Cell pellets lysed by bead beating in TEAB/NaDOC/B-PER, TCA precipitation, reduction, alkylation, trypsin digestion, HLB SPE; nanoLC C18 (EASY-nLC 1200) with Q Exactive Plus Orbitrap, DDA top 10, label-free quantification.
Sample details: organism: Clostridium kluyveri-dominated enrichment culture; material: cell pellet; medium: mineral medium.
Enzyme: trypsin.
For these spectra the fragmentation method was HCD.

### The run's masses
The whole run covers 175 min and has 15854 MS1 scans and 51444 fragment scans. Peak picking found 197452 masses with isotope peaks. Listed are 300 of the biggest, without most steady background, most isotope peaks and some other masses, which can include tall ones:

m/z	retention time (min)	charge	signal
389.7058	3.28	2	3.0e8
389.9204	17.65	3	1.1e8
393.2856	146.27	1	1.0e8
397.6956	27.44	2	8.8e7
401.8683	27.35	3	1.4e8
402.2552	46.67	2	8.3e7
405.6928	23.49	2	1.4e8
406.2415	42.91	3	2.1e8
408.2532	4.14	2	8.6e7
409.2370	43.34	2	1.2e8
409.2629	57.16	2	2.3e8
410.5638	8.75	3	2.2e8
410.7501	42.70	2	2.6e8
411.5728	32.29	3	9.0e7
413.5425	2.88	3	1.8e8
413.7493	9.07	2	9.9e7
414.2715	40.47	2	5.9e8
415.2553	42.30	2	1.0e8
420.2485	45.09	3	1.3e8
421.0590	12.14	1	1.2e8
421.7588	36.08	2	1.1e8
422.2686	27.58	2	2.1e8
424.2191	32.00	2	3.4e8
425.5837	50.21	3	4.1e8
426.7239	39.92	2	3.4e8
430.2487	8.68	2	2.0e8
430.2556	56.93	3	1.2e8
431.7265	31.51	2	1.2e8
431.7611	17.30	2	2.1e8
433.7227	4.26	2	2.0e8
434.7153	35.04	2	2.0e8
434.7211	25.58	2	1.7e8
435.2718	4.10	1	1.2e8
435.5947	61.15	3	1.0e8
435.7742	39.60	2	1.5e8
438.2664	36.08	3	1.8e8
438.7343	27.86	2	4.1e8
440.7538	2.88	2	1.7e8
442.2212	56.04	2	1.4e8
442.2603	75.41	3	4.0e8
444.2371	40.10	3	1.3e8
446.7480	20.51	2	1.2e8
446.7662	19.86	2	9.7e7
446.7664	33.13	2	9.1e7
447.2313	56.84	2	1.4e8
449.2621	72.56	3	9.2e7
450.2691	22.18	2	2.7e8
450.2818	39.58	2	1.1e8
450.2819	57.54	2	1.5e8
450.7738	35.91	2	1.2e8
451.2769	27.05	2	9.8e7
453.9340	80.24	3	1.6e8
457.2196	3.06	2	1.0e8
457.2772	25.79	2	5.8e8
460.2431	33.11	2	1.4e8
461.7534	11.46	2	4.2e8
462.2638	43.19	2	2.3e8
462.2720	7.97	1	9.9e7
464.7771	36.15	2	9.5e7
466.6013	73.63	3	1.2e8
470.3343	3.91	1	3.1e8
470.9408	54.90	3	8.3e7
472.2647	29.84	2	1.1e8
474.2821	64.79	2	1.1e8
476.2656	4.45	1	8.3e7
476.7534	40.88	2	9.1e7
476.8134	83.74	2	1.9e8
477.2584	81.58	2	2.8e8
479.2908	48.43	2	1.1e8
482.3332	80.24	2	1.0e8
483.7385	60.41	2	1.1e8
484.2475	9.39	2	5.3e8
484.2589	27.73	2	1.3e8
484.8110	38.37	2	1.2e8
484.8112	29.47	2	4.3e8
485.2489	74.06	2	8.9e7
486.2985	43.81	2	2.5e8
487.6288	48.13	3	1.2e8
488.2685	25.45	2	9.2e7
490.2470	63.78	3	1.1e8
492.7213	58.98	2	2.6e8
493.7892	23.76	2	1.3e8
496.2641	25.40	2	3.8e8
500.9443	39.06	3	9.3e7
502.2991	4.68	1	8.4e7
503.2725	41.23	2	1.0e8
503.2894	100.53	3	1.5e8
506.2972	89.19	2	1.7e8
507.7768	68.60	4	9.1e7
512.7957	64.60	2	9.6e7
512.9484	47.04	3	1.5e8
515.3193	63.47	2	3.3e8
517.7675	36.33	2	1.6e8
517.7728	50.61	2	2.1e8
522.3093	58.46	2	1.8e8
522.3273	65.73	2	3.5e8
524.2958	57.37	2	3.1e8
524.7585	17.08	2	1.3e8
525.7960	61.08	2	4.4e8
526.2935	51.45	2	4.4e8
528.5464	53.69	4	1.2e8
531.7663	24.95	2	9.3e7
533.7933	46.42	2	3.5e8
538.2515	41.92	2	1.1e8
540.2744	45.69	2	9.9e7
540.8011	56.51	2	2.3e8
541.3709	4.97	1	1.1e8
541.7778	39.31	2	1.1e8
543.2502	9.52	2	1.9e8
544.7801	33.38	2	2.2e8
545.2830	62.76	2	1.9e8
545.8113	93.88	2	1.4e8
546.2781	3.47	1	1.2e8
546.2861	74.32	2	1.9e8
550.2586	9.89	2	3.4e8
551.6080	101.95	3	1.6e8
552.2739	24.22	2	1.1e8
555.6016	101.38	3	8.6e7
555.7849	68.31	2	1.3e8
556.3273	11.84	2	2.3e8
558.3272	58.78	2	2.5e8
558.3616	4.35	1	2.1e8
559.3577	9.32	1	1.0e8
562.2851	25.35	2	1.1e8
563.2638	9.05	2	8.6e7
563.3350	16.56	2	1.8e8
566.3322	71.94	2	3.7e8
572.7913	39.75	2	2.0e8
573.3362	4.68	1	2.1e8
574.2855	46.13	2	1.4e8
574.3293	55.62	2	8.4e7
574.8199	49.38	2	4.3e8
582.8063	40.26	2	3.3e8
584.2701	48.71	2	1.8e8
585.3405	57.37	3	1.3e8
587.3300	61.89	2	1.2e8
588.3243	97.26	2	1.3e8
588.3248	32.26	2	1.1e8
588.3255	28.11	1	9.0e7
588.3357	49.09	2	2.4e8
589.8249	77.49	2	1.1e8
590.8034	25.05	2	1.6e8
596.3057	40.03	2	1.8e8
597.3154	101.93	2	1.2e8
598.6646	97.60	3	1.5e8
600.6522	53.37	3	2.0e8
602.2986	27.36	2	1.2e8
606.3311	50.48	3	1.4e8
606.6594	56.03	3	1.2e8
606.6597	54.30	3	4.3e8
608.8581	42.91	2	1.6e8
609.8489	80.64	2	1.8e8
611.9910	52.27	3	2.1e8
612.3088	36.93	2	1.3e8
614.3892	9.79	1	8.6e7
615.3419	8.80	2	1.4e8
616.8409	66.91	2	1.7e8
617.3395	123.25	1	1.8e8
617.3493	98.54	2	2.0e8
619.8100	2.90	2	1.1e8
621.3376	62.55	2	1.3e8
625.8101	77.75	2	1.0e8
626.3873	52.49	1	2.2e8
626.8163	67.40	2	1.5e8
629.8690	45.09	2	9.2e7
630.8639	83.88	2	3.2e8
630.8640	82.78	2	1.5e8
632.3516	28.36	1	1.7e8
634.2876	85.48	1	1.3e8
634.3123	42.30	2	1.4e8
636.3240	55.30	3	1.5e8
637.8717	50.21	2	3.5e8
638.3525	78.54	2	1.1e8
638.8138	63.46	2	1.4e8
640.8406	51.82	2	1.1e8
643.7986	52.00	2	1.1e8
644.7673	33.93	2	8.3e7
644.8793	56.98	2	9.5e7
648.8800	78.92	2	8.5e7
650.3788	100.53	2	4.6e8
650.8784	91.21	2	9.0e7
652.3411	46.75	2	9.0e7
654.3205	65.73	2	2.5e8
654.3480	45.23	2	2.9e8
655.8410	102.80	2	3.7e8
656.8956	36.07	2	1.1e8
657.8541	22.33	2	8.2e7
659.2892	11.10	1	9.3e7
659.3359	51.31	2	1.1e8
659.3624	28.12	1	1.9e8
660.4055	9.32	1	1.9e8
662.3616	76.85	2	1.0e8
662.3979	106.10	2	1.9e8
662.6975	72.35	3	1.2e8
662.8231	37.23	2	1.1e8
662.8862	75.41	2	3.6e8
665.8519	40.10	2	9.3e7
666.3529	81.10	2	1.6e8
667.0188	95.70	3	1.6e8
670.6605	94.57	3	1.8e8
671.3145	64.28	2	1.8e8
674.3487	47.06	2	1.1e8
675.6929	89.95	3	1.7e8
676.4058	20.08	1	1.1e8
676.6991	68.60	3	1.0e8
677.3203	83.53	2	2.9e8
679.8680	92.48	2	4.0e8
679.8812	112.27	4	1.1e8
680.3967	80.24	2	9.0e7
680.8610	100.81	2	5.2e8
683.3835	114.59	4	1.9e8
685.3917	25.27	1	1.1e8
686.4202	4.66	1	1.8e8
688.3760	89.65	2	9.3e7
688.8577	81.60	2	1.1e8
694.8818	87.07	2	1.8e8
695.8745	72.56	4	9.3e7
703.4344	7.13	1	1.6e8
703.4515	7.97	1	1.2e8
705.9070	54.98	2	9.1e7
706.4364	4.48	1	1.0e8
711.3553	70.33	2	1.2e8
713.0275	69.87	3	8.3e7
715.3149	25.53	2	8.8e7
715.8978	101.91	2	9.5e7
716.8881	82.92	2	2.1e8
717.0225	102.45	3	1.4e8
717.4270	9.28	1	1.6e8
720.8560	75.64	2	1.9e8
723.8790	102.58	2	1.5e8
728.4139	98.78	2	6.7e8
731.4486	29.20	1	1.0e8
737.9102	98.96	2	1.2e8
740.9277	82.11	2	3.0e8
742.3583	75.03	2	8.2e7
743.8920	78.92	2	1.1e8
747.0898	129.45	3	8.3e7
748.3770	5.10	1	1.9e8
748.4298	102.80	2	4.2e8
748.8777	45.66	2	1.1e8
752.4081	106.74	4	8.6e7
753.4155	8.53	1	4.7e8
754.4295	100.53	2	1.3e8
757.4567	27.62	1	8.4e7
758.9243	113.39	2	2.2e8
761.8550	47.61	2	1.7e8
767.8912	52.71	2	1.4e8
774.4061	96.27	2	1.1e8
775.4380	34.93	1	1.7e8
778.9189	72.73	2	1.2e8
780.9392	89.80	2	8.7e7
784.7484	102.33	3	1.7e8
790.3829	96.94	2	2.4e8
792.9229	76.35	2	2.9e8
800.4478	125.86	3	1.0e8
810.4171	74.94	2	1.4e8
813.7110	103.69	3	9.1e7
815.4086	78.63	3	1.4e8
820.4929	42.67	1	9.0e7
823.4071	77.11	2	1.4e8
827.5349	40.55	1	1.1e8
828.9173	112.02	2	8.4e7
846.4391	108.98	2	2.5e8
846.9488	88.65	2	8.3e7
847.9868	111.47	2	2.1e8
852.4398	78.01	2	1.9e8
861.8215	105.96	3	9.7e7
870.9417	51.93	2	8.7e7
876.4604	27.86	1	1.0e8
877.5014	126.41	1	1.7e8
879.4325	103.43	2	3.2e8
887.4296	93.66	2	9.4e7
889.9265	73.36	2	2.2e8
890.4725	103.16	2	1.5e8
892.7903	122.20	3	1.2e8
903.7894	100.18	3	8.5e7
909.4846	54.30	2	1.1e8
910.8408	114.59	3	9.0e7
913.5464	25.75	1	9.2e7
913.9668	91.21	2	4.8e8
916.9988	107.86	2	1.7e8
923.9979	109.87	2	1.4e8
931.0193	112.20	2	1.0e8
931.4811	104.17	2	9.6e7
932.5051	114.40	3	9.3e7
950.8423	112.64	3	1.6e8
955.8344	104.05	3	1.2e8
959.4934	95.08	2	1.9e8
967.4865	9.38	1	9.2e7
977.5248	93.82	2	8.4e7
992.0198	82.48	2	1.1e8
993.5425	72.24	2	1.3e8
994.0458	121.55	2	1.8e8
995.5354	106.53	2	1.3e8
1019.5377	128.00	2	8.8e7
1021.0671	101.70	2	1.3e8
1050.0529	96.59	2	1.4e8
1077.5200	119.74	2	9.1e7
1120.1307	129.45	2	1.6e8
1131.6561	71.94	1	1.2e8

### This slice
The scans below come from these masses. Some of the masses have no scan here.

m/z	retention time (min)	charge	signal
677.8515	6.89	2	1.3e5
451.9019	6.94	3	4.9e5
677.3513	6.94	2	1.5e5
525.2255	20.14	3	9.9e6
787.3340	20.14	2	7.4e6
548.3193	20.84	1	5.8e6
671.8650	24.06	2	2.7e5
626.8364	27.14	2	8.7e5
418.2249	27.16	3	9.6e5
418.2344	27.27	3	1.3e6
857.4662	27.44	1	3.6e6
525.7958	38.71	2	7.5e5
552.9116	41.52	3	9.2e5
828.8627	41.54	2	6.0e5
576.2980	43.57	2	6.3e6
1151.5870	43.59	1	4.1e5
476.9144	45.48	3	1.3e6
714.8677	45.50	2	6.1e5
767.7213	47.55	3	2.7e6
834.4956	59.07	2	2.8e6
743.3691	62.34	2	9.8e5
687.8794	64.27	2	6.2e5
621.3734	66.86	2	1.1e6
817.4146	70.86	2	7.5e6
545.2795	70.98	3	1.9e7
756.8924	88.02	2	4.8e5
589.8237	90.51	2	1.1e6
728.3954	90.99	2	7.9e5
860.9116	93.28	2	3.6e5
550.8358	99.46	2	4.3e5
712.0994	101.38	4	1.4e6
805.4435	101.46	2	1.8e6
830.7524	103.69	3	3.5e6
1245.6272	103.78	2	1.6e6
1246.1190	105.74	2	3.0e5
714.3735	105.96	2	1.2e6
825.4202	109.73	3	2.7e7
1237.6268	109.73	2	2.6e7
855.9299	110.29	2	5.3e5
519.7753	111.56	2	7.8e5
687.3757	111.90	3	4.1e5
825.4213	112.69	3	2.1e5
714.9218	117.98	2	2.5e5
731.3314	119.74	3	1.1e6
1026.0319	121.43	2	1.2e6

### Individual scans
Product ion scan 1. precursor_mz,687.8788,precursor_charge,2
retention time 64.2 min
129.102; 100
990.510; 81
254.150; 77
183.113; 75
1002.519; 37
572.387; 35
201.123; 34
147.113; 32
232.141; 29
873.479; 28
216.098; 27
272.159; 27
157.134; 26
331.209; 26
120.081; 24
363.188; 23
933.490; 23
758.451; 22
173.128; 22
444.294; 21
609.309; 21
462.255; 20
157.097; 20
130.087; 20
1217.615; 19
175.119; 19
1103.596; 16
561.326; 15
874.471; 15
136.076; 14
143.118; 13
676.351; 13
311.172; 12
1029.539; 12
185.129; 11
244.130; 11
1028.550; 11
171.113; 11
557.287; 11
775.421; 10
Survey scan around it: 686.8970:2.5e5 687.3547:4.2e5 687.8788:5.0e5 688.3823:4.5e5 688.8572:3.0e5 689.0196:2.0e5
Assignment: ISALGGTVDVVSEK (0.99)
Assignments: {"129.102": "y1-H2O", "990.510": "y10", "254.150": "b3-H2O", "183.113": "b2-H2O", "201.123": "b2", "147.113": "y1", "216.098": "internal GGT", "272.159": "b3", "157.134": "internal AL-CO", "363.188": "y3", "933.490": "y9", "173.128": "a2", "462.255": "y4", "130.087": "y1-NH3", "1103.596": "y11", "561.326": "y5", "143.118": "internal LG-CO", "676.351": "y6", "185.129": "internal AL", "171.113": "internal LG", "775.421": "y7"}

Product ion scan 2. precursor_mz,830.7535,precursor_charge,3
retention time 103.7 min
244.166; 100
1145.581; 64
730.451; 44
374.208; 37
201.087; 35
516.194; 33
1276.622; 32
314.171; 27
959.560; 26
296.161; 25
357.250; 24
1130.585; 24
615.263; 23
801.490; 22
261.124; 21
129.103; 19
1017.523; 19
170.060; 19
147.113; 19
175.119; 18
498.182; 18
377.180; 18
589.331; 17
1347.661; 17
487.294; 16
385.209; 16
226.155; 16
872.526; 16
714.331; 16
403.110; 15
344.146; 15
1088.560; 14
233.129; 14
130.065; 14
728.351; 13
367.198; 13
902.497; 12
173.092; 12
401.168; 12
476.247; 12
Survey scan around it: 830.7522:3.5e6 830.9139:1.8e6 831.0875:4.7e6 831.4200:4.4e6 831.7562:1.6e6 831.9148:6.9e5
Assignment: IGDDDIVVVGGTENM[Oxidation]SAAPYLLPK (0.90)
Assignments: {"244.166": "y2", "730.451": "y6", "374.208": "internal PYL", "516.194": "b5", "959.560": "y9", "357.250": "y3", "801.490": "y7", "129.103": "y1-H2O", "147.113": "y1", "498.182": "b5-H2O", "487.294": "internal PYLL", "226.155": "y2-H2O", "872.526": "y8", "403.110": "internal GDDD", "344.146": "internal DDI", "728.351": "b7", "401.168": "b4"}
Likely co-fragmented peptide: EALAMGADEAILVSDR, 2+, precursor 830.91. Ions: y1 175.119, b2 201.087, b3 314.171, y3 377.180, b4 385.209, y4 476.247, y5 589.331, y8 902.497, y9 1017.523, y10 1088.560, y11 1145.581, y12 1276.622, y13 1347.661

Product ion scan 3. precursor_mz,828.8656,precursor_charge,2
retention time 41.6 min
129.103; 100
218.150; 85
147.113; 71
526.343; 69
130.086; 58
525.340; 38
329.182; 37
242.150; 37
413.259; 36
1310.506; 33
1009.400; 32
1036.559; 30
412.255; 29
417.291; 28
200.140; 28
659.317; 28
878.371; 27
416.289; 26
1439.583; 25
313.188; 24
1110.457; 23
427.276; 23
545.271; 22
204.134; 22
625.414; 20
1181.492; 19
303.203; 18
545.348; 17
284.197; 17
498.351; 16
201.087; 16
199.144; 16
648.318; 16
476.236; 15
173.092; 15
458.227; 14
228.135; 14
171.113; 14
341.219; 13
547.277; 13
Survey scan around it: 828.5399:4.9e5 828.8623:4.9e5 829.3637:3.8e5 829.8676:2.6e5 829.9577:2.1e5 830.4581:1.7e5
Assignment: DTERDNFMTAEEAK (0.99)
Assignments: {"129.103": "y1-H2O", "218.150": "y2", "147.113": "y1", "130.086": "y1-NH3", "329.182": "y3-H2O", "1310.506": "b11", "1009.400": "b8", "200.140": "y2-H2O", "878.371": "b7", "1439.583": "b12", "1110.457": "b9", "1181.492": "b10", "648.318": "y6", "476.236": "y4", "458.227": "y4-H2O", "547.277": "y5"}

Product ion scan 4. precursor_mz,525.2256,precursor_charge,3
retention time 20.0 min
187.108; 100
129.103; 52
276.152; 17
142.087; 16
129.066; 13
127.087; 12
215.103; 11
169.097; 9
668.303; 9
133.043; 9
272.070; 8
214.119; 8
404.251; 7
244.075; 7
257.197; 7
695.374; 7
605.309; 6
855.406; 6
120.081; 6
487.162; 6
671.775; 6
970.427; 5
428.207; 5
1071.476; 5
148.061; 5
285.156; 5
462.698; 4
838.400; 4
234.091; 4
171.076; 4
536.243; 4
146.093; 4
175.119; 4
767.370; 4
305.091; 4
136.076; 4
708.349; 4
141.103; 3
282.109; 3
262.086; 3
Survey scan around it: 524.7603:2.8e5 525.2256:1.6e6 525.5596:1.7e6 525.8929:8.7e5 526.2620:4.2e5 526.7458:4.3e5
Assignment: DVQC[Carbamidomethyl]TDC[Carbamidomethyl]GSFKKE (0.99)
Assignments: {"187.108": "a2", "276.152": "y2", "215.103": "b2", "133.043": "imm. C(cam)", "404.251": "y3", "244.075": "internal C[Carbamidomethyl]T-H2O", "257.197": "internal KK", "695.374": "y6", "855.406": "y7", "120.081": "imm. F", "671.775": "y11-NH3^2+", "970.427": "y8", "428.207": "y7^2+", "1071.476": "y9", "148.061": "y1", "234.091": "internal C[Carbamidomethyl]T-CO", "536.243": "y9^2+", "305.091": "internal C[Carbamidomethyl]GS", "262.086": "internal C[Carbamidomethyl]T"}

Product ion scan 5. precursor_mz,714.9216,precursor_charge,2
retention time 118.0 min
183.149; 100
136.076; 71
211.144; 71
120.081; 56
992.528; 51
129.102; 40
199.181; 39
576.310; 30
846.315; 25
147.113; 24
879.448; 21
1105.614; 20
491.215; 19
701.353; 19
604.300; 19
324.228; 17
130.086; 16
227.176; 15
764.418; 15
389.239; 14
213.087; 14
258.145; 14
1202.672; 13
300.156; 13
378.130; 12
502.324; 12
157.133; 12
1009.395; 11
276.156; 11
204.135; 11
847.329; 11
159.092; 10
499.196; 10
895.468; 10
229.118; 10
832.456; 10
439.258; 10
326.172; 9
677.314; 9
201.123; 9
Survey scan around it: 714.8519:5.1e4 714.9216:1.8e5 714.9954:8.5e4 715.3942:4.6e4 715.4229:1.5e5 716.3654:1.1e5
Assignment: LLPLIDFDIIEK (0.99)
Assignments: {"120.081": "imm. F", "992.528": "y8", "129.102": "y1-H2O", "199.181": "a2", "147.113": "y1", "879.448": "y7", "1105.614": "y9", "491.215": "internal IDFD", "701.353": "internal PLIDFD", "324.228": "b3", "130.086": "y1-NH3", "227.176": "b2", "764.418": "y6", "389.239": "y3", "258.145": "y2-H2O", "1202.672": "y10", "378.130": "internal DFD", "502.324": "y4", "276.156": "y2", "439.258": "internal PLID"}

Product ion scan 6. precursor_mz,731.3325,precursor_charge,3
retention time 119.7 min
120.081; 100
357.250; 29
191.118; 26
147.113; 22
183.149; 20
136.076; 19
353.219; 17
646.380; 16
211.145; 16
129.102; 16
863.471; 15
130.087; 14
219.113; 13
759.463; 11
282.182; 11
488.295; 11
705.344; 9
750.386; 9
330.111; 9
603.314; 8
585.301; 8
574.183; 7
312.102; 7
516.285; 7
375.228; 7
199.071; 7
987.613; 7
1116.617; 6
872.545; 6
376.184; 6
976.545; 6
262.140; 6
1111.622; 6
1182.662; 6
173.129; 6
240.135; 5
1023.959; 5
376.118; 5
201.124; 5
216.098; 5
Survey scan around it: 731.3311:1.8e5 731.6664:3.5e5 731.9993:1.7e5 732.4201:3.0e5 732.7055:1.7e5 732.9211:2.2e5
Assignment: none found

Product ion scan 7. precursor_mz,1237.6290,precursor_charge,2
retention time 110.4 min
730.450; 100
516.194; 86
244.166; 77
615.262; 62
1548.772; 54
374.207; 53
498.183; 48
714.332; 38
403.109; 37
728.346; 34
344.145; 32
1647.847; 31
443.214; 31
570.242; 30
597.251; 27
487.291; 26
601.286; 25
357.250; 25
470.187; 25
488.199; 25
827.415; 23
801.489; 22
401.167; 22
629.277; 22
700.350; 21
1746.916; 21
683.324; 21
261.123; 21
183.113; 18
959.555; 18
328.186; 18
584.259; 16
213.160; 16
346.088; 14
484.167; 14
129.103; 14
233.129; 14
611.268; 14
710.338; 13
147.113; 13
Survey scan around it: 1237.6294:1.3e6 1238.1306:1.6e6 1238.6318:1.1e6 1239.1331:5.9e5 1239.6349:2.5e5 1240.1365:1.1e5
Compared with scan 2, the neutral mass is about 16.00 Da lighter. Recurring here: scan 2's b5, b7, y1, y2, y3, y6, y7 and y9.
Assignment: IGDDDIVVVGGTENMSAAPYLLPK (0.99)
Assignments: {"730.450": "y6", "516.194": "b5", "244.166": "y2", "1548.772": "y15", "374.207": "internal PYL", "498.183": "b5-H2O", "403.109": "internal GDDD", "728.346": "b7", "344.145": "internal DDI", "1647.847": "y16", "443.214": "internal DDIV", "487.291": "internal PYLL", "601.286": "a6", "357.250": "y3", "488.199": "a5", "827.415": "b8", "801.489": "y7", "401.167": "b4", "629.277": "b6", "700.350": "a7", "1746.916": "y17", "261.123": "internal PY", "959.555": "y9", "328.186": "internal DIV", "213.160": "internal IV", "346.088": "internal DDD", "129.103": "y1-H2O", "233.129": "internal PY-CO", "611.268": "b6-H2O", "710.338": "b7-H2O", "147.113": "y1"}

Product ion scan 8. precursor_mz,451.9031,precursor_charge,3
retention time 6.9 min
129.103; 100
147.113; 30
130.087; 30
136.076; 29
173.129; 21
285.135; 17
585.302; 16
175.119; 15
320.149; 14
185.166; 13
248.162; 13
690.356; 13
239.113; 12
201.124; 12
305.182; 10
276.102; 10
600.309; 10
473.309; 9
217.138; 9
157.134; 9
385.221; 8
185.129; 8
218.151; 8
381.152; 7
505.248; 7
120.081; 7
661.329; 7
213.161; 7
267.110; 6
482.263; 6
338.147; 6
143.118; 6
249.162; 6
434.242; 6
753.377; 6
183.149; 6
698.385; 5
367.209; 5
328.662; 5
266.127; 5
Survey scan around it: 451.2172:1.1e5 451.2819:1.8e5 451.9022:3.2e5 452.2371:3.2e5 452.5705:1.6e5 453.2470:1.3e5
Assignment: KFHQDLAEHTK (0.99)
Assignments: {"129.103": "y1-H2O", "147.113": "y1", "130.087": "y1-NH3", "585.302": "y5", "320.149": "b5-NH3^2+", "248.162": "y2", "385.221": "y3", "381.152": "internal HQD", "120.081": "imm. F", "338.147": "internal AEH", "698.385": "y6", "367.209": "y3-H2O", "328.662": "b5^2+"}

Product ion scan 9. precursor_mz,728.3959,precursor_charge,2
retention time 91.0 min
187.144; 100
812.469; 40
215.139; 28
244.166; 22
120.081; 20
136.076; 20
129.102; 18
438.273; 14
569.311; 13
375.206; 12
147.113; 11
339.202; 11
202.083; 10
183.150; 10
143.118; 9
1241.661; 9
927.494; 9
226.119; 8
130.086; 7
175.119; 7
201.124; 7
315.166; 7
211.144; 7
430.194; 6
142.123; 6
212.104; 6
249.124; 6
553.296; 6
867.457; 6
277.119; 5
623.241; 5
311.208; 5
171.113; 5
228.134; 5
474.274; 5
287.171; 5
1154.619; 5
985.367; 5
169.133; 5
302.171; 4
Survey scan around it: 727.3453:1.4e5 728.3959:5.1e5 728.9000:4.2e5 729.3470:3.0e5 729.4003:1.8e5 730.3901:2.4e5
Assignment: TLSGGLDPGALVMPK (0.99)
Assignments: {"187.144": "a2", "812.469": "y8", "215.139": "b2", "244.166": "y2", "129.102": "y1-H2O", "438.273": "internal PGALV", "569.311": "internal PGALVM", "375.206": "y3", "147.113": "y1", "339.202": "internal PGAL", "202.083": "internal SGG", "143.118": "internal GL-CO", "1241.661": "y13", "927.494": "y9", "226.119": "internal PGA", "130.086": "y1-NH3", "201.124": "internal LS", "315.166": "internal LSGG", "171.113": "internal GL", "228.134": "internal GGL", "474.274": "y4", "1154.619": "y12", "302.171": "b3"}

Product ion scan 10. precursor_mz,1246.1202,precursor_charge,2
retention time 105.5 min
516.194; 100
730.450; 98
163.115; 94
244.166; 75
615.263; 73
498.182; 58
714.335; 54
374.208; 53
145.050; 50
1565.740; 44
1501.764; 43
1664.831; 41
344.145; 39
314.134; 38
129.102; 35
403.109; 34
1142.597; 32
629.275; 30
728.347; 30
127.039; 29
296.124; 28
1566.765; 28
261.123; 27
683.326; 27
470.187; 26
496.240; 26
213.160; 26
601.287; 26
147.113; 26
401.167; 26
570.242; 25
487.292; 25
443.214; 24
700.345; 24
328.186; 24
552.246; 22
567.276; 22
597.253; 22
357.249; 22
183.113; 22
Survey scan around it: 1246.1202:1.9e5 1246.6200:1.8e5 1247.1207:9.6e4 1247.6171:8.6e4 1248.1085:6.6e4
Against scan 2, the neutral mass is about 0.99 Da heavier. Recurring here: that scan's b4, b5, b7, y1, y2, y3 and y6.
Assignment: IGDDDIVVVGGTEN[Deamidated]M[Oxidation]SAAPYLLPK (0.80)
Assignments: {"516.194": "b5", "730.450": "y6", "244.166": "y2", "498.182": "b5-H2O", "374.208": "internal PYL", "1565.740": "y15", "1664.831": "y16", "344.145": "internal DDI", "129.102": "y1-H2O", "403.109": "internal GDDD", "629.275": "b6", "728.347": "b7", "601.287": "a6", "147.113": "y1", "401.167": "b4", "487.292": "internal PYLL", "443.214": "internal DDIV", "328.186": "internal DIV", "357.249": "y3"}

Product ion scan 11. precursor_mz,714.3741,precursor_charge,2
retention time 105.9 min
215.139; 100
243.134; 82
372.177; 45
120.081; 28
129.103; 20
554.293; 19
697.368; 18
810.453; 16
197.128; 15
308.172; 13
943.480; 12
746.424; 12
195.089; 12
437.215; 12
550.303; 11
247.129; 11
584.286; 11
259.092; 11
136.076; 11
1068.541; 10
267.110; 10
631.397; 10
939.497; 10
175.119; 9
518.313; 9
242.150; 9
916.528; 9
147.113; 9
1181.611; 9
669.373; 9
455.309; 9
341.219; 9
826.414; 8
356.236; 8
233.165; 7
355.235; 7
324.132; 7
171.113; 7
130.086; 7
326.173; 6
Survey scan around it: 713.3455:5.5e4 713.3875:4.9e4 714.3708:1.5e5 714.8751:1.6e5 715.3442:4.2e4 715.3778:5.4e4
Assignment: LEEIFLEHGLID (0.99)
Assignments: {"215.139": "a2", "243.134": "b2", "372.177": "b3", "120.081": "imm. F", "554.293": "y5", "308.172": "internal HGL", "943.480": "y8", "195.089": "internal HG", "437.215": "internal LEHG", "247.129": "y2", "259.092": "internal EE", "1068.541": "b9", "267.110": "internal EH", "1181.611": "b10", "324.132": "internal EHG", "171.113": "internal GL"}

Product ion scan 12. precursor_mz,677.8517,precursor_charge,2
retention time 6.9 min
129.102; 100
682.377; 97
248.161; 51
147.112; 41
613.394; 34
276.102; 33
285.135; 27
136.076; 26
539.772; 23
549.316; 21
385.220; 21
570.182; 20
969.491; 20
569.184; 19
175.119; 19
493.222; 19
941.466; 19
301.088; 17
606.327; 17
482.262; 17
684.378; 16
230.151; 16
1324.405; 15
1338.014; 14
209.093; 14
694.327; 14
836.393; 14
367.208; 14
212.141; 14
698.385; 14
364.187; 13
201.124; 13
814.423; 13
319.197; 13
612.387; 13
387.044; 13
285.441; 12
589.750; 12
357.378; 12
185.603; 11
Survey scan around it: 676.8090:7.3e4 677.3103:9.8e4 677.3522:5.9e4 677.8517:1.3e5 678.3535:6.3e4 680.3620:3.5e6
Assignment: KFHQDLAEHTK isolated at M+1 (0.99)
Assignments: {"129.102": "y1-H2O", "248.161": "y2", "147.112": "y1", "539.772": "y9^2+", "385.220": "y3", "969.491": "b8", "941.466": "y8", "230.151": "y2-H2O", "367.208": "y3-H2O", "698.385": "y6"}

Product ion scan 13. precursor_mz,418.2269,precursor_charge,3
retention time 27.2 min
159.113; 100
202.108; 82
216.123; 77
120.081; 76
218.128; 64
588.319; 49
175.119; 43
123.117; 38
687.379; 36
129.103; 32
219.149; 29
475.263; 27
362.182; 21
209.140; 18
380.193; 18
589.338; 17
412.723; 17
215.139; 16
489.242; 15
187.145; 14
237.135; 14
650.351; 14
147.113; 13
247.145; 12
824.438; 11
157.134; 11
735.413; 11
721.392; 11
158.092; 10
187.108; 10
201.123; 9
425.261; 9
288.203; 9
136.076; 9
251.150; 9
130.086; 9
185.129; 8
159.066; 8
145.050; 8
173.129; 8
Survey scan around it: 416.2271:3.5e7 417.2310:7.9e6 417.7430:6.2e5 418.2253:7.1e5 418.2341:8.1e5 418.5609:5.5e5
Assignment: SVEIHVVQGER (0.99)
Assignments: {"159.113": "a2", "175.119": "y1", "687.379": "y6", "475.263": "b9^2+", "362.182": "internal EIH-H2O", "380.193": "internal EIH", "412.723": "y7^2+", "489.242": "y4", "824.438": "y7", "158.092": "y1-NH3", "187.108": "b2"}

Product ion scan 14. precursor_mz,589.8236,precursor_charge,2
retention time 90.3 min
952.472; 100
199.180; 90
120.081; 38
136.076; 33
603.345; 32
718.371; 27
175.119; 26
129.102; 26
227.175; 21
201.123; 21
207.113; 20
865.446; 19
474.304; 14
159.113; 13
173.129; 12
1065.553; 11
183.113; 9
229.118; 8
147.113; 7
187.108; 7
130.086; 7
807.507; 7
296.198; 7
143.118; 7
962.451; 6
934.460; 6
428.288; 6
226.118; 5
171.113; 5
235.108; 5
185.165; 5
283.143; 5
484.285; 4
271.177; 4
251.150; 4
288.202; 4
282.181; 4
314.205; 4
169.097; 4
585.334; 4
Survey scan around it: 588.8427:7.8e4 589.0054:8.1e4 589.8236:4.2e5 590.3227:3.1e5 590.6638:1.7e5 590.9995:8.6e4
Assignment: LLSFDESVLR (0.99)
Assignments: {"952.472": "y8", "199.180": "a2", "120.081": "imm. F", "603.345": "y5", "718.371": "y6", "175.119": "y1", "227.175": "b2", "201.123": "internal LS", "207.113": "internal SF-CO", "865.446": "y7", "474.304": "y4", "159.113": "internal SV-CO", "173.129": "internal LS-CO", "1065.553": "y9", "183.113": "internal LS-H2O", "187.108": "internal SV", "296.198": "b3-H2O", "934.460": "y8-H2O", "235.108": "internal SF", "271.177": "y2-NH3", "288.202": "y2", "314.205": "b3", "169.097": "internal SV-H2O", "585.334": "y5-H2O"}

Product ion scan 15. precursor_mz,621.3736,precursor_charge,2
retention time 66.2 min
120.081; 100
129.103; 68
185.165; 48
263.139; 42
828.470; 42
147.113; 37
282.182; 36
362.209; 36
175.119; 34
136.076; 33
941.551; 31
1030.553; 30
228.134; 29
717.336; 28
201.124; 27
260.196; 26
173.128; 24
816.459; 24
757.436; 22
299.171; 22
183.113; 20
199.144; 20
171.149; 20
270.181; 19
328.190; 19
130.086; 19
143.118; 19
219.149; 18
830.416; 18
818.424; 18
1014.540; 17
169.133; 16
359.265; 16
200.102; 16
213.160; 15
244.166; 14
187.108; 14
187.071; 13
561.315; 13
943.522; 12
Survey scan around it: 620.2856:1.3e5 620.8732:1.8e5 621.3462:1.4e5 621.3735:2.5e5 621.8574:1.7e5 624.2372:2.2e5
Assignment: ISVIANNIIQR isolated at M+1 (0.99)
Assignments: {"828.470": "y7", "282.182": "b3-H2O", "175.119": "y1", "941.551": "y8", "201.124": "b2", "173.128": "a2", "757.436": "y6", "299.171": "internal IAN", "183.113": "b2-H2O"}

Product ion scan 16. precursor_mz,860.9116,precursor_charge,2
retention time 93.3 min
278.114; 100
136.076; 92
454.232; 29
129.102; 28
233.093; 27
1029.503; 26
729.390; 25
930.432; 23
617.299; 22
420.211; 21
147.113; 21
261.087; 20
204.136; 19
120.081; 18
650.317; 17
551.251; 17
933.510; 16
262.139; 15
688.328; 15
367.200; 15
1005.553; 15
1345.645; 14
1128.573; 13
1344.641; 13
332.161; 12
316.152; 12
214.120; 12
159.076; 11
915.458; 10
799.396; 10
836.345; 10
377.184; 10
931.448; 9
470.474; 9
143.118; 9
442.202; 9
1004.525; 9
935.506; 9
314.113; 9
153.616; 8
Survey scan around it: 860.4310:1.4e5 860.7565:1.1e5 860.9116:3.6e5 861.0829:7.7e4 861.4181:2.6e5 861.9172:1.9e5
Assignment: YNVSEVVNQAYSYGK (0.99)
Assignments: {"278.114": "b2", "136.076": "imm. Y", "454.232": "y4", "129.102": "y1-H2O", "1029.503": "y9", "930.432": "y8", "617.299": "y5", "147.113": "y1", "261.087": "b2-NH3", "204.136": "y2", "688.328": "y6", "367.200": "y3", "1345.645": "y12 isotope", "1128.573": "y10", "1344.641": "y12", "316.152": "internal VSE", "214.120": "internal NV", "377.184": "b3"}

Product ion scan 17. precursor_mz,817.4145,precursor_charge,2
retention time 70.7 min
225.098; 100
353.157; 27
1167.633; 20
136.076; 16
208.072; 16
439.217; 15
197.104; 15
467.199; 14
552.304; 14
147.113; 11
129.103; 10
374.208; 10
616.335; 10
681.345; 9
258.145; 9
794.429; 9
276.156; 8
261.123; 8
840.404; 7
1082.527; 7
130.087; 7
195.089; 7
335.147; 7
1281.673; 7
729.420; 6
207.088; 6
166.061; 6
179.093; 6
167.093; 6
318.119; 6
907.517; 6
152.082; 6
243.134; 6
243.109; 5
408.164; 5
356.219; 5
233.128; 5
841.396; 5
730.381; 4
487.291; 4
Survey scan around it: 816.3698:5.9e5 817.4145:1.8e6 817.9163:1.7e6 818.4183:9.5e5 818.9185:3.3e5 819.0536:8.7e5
Assignment: SHQNPYIIELYEK (0.99)
Assignments: {"225.098": "b2", "353.157": "b3", "1167.633": "y9", "136.076": "imm. Y", "439.217": "y3", "197.104": "a2", "467.199": "b4", "552.304": "y4", "147.113": "y1", "129.103": "y1-H2O", "374.208": "internal PYI", "616.335": "internal PYIIE", "681.345": "y5", "258.145": "y2-H2O", "794.429": "y6", "276.156": "y2", "261.123": "internal PY", "840.404": "b7", "1082.527": "b9", "130.087": "y1-NH3", "335.147": "b3-H2O", "1281.673": "y10", "729.420": "internal PYIIEL", "207.088": "b2-H2O", "907.517": "y7", "243.134": "internal IE", "243.109": "internal QN", "356.219": "internal IIE", "233.128": "internal PY-CO", "487.291": "internal PYII"}

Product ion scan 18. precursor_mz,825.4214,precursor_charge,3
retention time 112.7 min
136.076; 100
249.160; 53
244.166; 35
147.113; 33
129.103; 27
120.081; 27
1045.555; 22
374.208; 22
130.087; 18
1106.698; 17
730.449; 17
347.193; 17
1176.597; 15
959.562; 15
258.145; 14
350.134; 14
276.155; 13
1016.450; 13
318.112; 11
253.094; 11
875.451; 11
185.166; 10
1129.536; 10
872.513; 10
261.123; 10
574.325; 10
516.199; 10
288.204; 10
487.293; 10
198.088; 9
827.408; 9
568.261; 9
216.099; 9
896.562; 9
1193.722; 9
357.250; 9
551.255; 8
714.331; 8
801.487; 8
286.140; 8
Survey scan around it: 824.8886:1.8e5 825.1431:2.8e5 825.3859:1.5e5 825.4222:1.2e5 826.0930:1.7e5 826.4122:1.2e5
The same neutral mass as scan 7, at another charge, but 2 min later. Recurring here: scan 7's b5, b8, y1, y2, y3, y6, y7 and y9.
Assignment: IGDDDIVVVGGTENMSAAPYLLPK (0.90)
Assignments: {"136.076": "imm. Y", "244.166": "y2", "147.113": "y1", "129.103": "y1-H2O", "374.208": "internal PYL", "130.087": "y1-NH3", "730.449": "y6", "959.562": "y9", "258.145": "a3", "261.123": "internal PY", "516.199": "b5", "487.293": "internal PYLL", "198.088": "internal GGT-H2O", "827.408": "b8", "216.099": "internal GGT", "357.250": "y3", "801.487": "y7", "286.140": "b3"}

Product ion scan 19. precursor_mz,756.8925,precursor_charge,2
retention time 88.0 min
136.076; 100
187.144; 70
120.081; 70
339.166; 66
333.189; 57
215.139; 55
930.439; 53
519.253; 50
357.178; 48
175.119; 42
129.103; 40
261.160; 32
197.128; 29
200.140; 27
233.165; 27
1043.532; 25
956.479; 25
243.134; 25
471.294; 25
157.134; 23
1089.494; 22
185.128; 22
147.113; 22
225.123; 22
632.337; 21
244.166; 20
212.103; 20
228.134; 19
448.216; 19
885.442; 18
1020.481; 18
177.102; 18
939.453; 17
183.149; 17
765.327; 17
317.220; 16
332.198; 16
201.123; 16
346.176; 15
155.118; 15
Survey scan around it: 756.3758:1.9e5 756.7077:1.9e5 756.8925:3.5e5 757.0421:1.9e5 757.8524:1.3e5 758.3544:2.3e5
Assignment: ELNLISWNNNAPK (0.99)
Assignments: {"339.166": "b3-H2O", "215.139": "a2", "930.439": "y8", "357.178": "b3", "129.103": "y1-H2O", "1043.532": "y9", "243.134": "b2", "147.113": "y1", "225.123": "b2-H2O", "244.166": "y2"}

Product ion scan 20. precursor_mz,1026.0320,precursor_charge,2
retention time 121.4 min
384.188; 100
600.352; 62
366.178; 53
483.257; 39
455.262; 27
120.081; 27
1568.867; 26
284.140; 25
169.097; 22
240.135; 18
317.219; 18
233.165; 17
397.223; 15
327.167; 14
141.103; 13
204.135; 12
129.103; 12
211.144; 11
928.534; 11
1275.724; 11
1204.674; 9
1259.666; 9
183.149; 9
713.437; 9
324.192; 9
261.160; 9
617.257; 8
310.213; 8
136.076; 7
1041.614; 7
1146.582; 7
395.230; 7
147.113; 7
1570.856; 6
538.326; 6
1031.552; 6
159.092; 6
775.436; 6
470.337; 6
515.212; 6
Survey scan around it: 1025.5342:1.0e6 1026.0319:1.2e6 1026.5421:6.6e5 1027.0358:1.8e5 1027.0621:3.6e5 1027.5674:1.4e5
Assignment: FLDDGNIAYISQLPWIGK isolated at M+1 (0.55) or FLDDGN[Deamidated]IAYISQLPWIGK (0.40)
The extra dalton could be deamidation or an isotope peak.
Assignments under the best match: {"600.352": "y5", "120.081": "imm. F", "317.219": "y3", "233.165": "a2", "397.223": "internal LPW", "204.135": "y2", "129.103": "y1-H2O", "928.534": "y8", "1275.724": "y11", "1204.674": "y10", "713.437": "y6", "261.160": "b2", "136.076": "imm. Y", "1041.614": "y9", "147.113": "y1", "159.092": "imm. W"}

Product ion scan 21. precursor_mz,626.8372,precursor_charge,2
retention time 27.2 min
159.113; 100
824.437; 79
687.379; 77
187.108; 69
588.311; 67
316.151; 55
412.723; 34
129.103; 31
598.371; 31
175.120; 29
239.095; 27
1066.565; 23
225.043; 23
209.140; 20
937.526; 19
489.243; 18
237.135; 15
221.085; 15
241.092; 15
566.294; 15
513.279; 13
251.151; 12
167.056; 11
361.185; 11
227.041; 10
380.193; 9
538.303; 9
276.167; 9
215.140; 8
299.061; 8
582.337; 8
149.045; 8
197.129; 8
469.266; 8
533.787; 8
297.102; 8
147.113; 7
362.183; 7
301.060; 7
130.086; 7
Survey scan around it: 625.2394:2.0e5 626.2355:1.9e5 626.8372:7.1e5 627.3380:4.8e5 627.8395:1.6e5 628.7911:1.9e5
Same neutral mass as scan 13, at another charge and at about the same time. The peaks in common include scan 13's b2, y1, y4, y6, y7 and y7^2+.
Assignment: SVEIHVVQGER (0.99)
Assignments: {"159.113": "a2", "824.437": "y7", "687.379": "y6", "187.108": "b2", "588.311": "y5", "316.151": "b3", "412.723": "y7^2+", "175.120": "y1", "1066.565": "y9", "209.140": "internal HV-CO", "937.526": "y8", "489.243": "y4", "237.135": "internal HV", "566.294": "b5", "251.151": "internal IH", "361.185": "y3", "380.193": "internal EIH", "538.303": "a5", "469.266": "y8^2+", "533.787": "y9^2+", "362.183": "internal EIH-H2O"}

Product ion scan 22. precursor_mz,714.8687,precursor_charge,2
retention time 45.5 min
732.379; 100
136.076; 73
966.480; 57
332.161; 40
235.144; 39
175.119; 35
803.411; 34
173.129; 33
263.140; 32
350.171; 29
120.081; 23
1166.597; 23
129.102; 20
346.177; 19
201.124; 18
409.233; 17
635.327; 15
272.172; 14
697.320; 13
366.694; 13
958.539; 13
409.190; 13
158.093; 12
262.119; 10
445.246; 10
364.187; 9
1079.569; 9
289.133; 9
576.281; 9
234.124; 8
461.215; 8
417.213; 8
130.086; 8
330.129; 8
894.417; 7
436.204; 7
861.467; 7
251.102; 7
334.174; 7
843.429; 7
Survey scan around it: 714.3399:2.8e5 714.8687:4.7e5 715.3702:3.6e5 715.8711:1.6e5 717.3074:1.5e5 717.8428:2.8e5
Assignment: VYSIYAPPEHPR (0.99)
Assignments: {"732.379": "y6", "136.076": "imm. Y", "966.480": "y8", "332.161": "b3-H2O", "235.144": "a2", "175.119": "y1", "803.411": "y7", "173.129": "internal SI-CO", "263.140": "b2", "350.171": "b3", "1166.597": "y10", "346.177": "internal YSI-H2O", "201.124": "internal SI", "409.233": "y3", "635.327": "y5", "272.172": "y2", "366.694": "y6^2+", "158.093": "y1-NH3", "445.246": "b4-H2O", "364.187": "internal YSI", "1079.569": "y9", "461.215": "internal PPEH", "251.102": "internal YS"}

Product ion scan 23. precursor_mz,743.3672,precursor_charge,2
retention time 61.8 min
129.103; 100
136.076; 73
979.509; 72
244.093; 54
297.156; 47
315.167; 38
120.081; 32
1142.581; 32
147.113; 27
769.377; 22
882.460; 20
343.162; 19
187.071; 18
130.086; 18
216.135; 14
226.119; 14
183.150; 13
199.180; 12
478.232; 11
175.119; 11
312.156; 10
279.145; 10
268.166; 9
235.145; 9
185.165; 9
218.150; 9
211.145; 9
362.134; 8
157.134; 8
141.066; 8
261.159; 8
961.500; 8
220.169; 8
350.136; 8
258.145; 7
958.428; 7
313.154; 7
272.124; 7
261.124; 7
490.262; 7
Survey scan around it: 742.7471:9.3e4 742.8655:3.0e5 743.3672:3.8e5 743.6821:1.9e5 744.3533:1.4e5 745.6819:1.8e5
Assignment: ADGVYPLGTTAYEK isolated at M+1 (0.99)
Assignments: {"129.103": "y1-H2O", "136.076": "imm. Y", "979.509": "y9", "244.093": "b3", "315.167": "a4", "1142.581": "y10", "147.113": "y1", "769.377": "y7", "882.460": "y8", "343.162": "b4", "187.071": "b2", "130.086": "y1-NH3", "183.150": "internal PL-CO", "268.166": "internal PLG", "211.145": "internal PL", "961.500": "y9-H2O", "258.145": "y2-H2O", "272.124": "internal DGV", "261.124": "internal YP", "490.262": "y9^2+"}

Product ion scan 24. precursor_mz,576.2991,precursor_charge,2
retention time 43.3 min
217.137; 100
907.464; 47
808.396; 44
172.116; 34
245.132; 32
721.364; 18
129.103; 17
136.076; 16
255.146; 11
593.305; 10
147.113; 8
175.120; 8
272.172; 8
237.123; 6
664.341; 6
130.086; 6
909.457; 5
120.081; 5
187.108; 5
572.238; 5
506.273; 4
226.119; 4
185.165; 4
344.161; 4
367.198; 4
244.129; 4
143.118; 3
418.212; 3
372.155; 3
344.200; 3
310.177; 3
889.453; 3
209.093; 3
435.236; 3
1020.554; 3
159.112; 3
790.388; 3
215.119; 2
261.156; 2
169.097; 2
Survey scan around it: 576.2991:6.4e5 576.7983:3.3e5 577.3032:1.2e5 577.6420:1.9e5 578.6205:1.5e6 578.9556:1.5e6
Assignment: MIVSGASAYPR (0.99)
Assignments: {"217.137": "a2", "907.464": "y9", "808.396": "y8", "245.132": "b2", "721.364": "y7", "136.076": "imm. Y", "255.146": "y2-NH3", "593.305": "y5", "175.120": "y1", "272.172": "y2", "664.341": "y6", "187.108": "internal VS", "506.273": "y4", "226.119": "internal VSG-H2O", "244.129": "internal VSG", "418.212": "y3-NH3", "344.200": "b3", "889.453": "y9-H2O", "435.236": "y3", "1020.554": "y10", "159.112": "internal VS-CO", "790.388": "y8-H2O", "169.097": "internal VS-H2O"}

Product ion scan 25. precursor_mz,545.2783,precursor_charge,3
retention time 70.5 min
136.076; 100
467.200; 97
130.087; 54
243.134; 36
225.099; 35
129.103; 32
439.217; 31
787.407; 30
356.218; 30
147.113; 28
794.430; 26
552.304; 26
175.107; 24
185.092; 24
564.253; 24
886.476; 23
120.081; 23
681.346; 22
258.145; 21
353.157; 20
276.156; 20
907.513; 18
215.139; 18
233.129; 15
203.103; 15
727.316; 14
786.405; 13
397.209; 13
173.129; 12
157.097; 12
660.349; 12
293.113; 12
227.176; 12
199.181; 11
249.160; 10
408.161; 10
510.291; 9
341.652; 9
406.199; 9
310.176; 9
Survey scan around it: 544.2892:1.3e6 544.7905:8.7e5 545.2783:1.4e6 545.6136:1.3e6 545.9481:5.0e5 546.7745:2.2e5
The same neutral mass as scan 17, at another charge and at about the same time. Recurring here: scan 17's b4, y1, y2, y3, y4, y5, y6 and y7.
Assignment: SHQNPYIIELYEK (0.99)
Assignments: {"136.076": "imm. Y", "467.200": "b4", "130.087": "y1-NH3", "243.134": "internal IE", "225.099": "b2", "129.103": "y1-H2O", "439.217": "y3", "356.218": "internal IIE", "147.113": "y1", "794.430": "y6", "552.304": "y4", "564.253": "b5", "681.346": "y5", "258.145": "y2-H2O", "353.157": "b3", "276.156": "y2", "907.513": "y7", "215.139": "internal IE-CO", "727.316": "b6", "293.113": "internal YE", "227.176": "internal II", "199.181": "internal II-CO", "406.199": "internal ELY"}

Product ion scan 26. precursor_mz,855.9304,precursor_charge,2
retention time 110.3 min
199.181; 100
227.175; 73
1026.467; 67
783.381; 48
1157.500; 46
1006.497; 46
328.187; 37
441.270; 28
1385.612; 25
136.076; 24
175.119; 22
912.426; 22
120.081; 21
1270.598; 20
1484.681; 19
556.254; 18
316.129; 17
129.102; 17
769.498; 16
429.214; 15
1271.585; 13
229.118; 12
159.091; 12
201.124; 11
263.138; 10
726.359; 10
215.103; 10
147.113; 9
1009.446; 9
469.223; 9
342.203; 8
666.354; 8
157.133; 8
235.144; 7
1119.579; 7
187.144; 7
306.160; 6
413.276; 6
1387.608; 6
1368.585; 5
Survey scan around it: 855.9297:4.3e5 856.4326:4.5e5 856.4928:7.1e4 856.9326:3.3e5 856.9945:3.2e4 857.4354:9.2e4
Assignment: LIVDLMNEGGLSYMR (0.99)
Assignments: {"199.181": "a2", "227.175": "b2", "1026.467": "y9", "783.381": "y7", "1157.500": "y10", "328.187": "internal IVD", "441.270": "b4", "1385.612": "y12", "136.076": "imm. Y", "175.119": "y1", "912.426": "y8", "1270.598": "y11", "1484.681": "y13", "556.254": "y4", "229.118": "internal DL", "201.124": "internal LS", "726.359": "y6", "215.103": "internal VD", "1009.446": "y9-NH3", "469.223": "y3", "306.160": "y2", "413.276": "a4", "1368.585": "y12-NH3"}

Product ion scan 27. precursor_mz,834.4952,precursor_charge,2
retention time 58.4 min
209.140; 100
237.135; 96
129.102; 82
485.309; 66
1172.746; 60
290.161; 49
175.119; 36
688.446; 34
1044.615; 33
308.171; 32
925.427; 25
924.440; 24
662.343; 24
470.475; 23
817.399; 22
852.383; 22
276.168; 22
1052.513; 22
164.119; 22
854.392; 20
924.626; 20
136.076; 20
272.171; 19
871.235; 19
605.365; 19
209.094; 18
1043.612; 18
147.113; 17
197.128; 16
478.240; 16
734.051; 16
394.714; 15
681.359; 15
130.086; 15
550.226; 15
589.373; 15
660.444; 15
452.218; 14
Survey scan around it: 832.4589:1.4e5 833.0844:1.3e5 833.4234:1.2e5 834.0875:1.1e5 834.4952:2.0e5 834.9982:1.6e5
Assignment: unknown

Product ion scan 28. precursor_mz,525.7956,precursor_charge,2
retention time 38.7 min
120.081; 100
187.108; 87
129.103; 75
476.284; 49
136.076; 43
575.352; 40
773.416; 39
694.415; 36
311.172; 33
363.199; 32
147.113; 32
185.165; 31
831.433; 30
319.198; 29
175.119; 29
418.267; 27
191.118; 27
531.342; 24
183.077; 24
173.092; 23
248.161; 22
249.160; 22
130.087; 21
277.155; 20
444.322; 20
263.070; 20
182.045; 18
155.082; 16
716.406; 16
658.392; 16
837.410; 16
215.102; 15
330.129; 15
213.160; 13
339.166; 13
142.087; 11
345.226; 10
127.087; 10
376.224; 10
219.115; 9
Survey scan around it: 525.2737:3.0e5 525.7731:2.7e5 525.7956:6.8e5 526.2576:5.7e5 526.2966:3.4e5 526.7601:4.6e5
Assignment: EAGVYIVATK (0.99)
Assignments: {"129.103": "y1-H2O", "136.076": "imm. Y", "694.415": "y6", "147.113": "y1", "319.198": "y3", "418.267": "y4", "183.077": "b2-H2O", "173.092": "a2", "248.161": "y2", "130.087": "y1-NH3", "339.166": "b4-H2O", "376.224": "internal VYI"}

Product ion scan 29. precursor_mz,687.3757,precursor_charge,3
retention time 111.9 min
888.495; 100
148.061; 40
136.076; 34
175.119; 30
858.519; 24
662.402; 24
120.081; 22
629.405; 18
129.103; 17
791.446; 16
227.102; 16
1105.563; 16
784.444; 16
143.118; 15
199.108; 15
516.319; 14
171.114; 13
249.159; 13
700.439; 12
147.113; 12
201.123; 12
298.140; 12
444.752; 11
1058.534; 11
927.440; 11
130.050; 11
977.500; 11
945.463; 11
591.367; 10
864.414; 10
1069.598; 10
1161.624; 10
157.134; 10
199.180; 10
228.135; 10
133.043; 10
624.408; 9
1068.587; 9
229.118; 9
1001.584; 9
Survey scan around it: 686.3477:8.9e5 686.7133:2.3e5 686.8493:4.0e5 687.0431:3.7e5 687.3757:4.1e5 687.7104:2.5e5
Assignment: LDKGESLDSILPEAFAVVR isolated at M+1 (0.90)
Assignments: {"888.495": "y8", "175.119": "y1", "662.402": "y6", "120.081": "imm. F", "791.446": "y7", "227.102": "internal PE", "143.118": "internal AV-CO", "199.108": "b4-NH3^2+", "171.114": "internal AV", "201.123": "a2", "298.140": "internal PEA", "444.752": "y8^2+", "1058.534": "b10", "927.440": "b9-H2O", "945.463": "b9", "591.367": "y5", "229.118": "b2", "1001.584": "y9"}

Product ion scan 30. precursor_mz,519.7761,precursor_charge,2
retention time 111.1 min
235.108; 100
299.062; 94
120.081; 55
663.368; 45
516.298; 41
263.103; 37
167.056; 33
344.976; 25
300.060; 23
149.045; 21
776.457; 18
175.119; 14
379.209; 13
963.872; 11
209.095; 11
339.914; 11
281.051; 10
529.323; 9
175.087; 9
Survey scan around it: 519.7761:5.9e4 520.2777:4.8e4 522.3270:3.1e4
Assignment: DFIFPMLR (0.99)
Assignments: {"235.108": "a2", "120.081": "imm. F", "663.368": "y5", "516.298": "y4", "263.103": "b2", "776.457": "y6", "175.119": "y1"}

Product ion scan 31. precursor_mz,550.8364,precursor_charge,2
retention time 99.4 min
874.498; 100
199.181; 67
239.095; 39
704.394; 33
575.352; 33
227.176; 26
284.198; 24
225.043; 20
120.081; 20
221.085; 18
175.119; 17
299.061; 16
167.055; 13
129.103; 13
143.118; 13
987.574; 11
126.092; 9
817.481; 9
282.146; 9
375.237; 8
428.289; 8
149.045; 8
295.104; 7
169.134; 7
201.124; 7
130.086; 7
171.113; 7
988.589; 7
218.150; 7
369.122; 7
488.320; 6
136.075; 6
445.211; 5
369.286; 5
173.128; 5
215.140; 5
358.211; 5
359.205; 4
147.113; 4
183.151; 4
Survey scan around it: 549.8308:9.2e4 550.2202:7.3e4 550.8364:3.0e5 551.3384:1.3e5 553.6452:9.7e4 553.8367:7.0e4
Assignment: LLGLESLSLR (0.99)
Assignments: {"874.498": "y8", "199.181": "a2", "704.394": "y6", "575.352": "y5", "227.176": "b2", "284.198": "b3", "175.119": "y1", "143.118": "internal LG-CO", "987.574": "y9", "817.481": "y7", "375.237": "y3", "201.124": "internal SL", "171.113": "internal LG", "488.320": "y4", "173.128": "internal SL-CO", "358.211": "y3-NH3"}

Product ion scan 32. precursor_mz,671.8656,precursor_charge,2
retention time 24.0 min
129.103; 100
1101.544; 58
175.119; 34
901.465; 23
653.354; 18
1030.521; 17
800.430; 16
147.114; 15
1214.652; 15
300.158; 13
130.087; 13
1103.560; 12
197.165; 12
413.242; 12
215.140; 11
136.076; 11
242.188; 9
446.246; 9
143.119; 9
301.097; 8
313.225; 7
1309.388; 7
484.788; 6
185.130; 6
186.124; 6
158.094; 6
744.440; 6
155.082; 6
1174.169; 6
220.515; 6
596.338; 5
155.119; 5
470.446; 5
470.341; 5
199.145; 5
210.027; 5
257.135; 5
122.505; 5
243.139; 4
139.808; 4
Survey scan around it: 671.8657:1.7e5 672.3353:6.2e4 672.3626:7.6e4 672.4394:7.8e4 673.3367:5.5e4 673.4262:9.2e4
Assignment: KIAETFGGGGHLR (0.99)
Assignments: {"1101.544": "y11", "175.119": "y1", "901.465": "y9", "653.354": "y7", "1030.521": "y10", "800.430": "y8", "1214.652": "y12", "242.188": "b2", "313.225": "b3", "158.094": "y1-NH3", "596.338": "y6"}

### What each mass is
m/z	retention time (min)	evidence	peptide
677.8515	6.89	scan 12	KFHQDLAEHTK isolated at M+1
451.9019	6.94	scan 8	KFHQDLAEHTK
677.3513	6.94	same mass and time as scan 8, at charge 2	KFHQDLAEHTK
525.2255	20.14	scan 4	DVQC[Carbamidomethyl]TDC[Carbamidomethyl]GSFKKE
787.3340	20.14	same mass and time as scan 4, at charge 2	DVQC[Carbamidomethyl]TDC[Carbamidomethyl]GSFKKE
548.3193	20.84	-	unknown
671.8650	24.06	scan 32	KIAETFGGGGHLR
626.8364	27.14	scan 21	SVEIHVVQGER
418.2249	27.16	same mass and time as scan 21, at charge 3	SVEIHVVQGER
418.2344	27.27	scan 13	SVEIHVVQGER
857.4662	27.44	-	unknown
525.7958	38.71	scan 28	EAGVYIVATK
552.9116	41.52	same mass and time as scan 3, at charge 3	DTERDNFMTAEEAK
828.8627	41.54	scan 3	DTERDNFMTAEEAK
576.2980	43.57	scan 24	MIVSGASAYPR
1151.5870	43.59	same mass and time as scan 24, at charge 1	MIVSGASAYPR
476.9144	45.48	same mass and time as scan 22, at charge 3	VYSIYAPPEHPR
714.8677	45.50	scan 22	VYSIYAPPEHPR
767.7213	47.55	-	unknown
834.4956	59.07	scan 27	unknown
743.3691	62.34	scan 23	ADGVYPLGTTAYEK isolated at M+1
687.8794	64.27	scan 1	ISALGGTVDVVSEK
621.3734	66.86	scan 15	ISVIANNIIQR isolated at M+1
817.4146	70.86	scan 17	SHQNPYIIELYEK
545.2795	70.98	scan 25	SHQNPYIIELYEK
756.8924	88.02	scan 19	ELNLISWNNNAPK
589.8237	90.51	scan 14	LLSFDESVLR
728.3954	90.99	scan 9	TLSGGLDPGALVMPK
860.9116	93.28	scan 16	YNVSEVVNQAYSYGK
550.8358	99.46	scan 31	LLGLESLSLR
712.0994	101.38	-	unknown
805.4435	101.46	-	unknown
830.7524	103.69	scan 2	IGDDDIVVVGGTENM[Oxidation]SAAPYLLPK
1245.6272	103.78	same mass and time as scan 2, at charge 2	IGDDDIVVVGGTENM[Oxidation]SAAPYLLPK
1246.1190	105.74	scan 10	IGDDDIVVVGGTEN[Deamidated]M[Oxidation]SAAPYLLPK (uncertain)
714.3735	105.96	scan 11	LEEIFLEHGLID
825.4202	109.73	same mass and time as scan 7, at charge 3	IGDDDIVVVGGTENMSAAPYLLPK
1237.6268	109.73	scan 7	IGDDDIVVVGGTENMSAAPYLLPK
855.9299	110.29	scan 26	LIVDLMNEGGLSYMR
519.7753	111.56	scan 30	DFIFPMLR
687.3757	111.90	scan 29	LDKGESLDSILPEAFAVVR isolated at M+1
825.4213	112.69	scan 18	IGDDDIVVVGGTENMSAAPYLLPK
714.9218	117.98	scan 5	LLPLIDFDIIEK
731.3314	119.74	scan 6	unknown
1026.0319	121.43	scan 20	FLDDGNIAYISQLPWIGK isolated at M+1 (uncertain)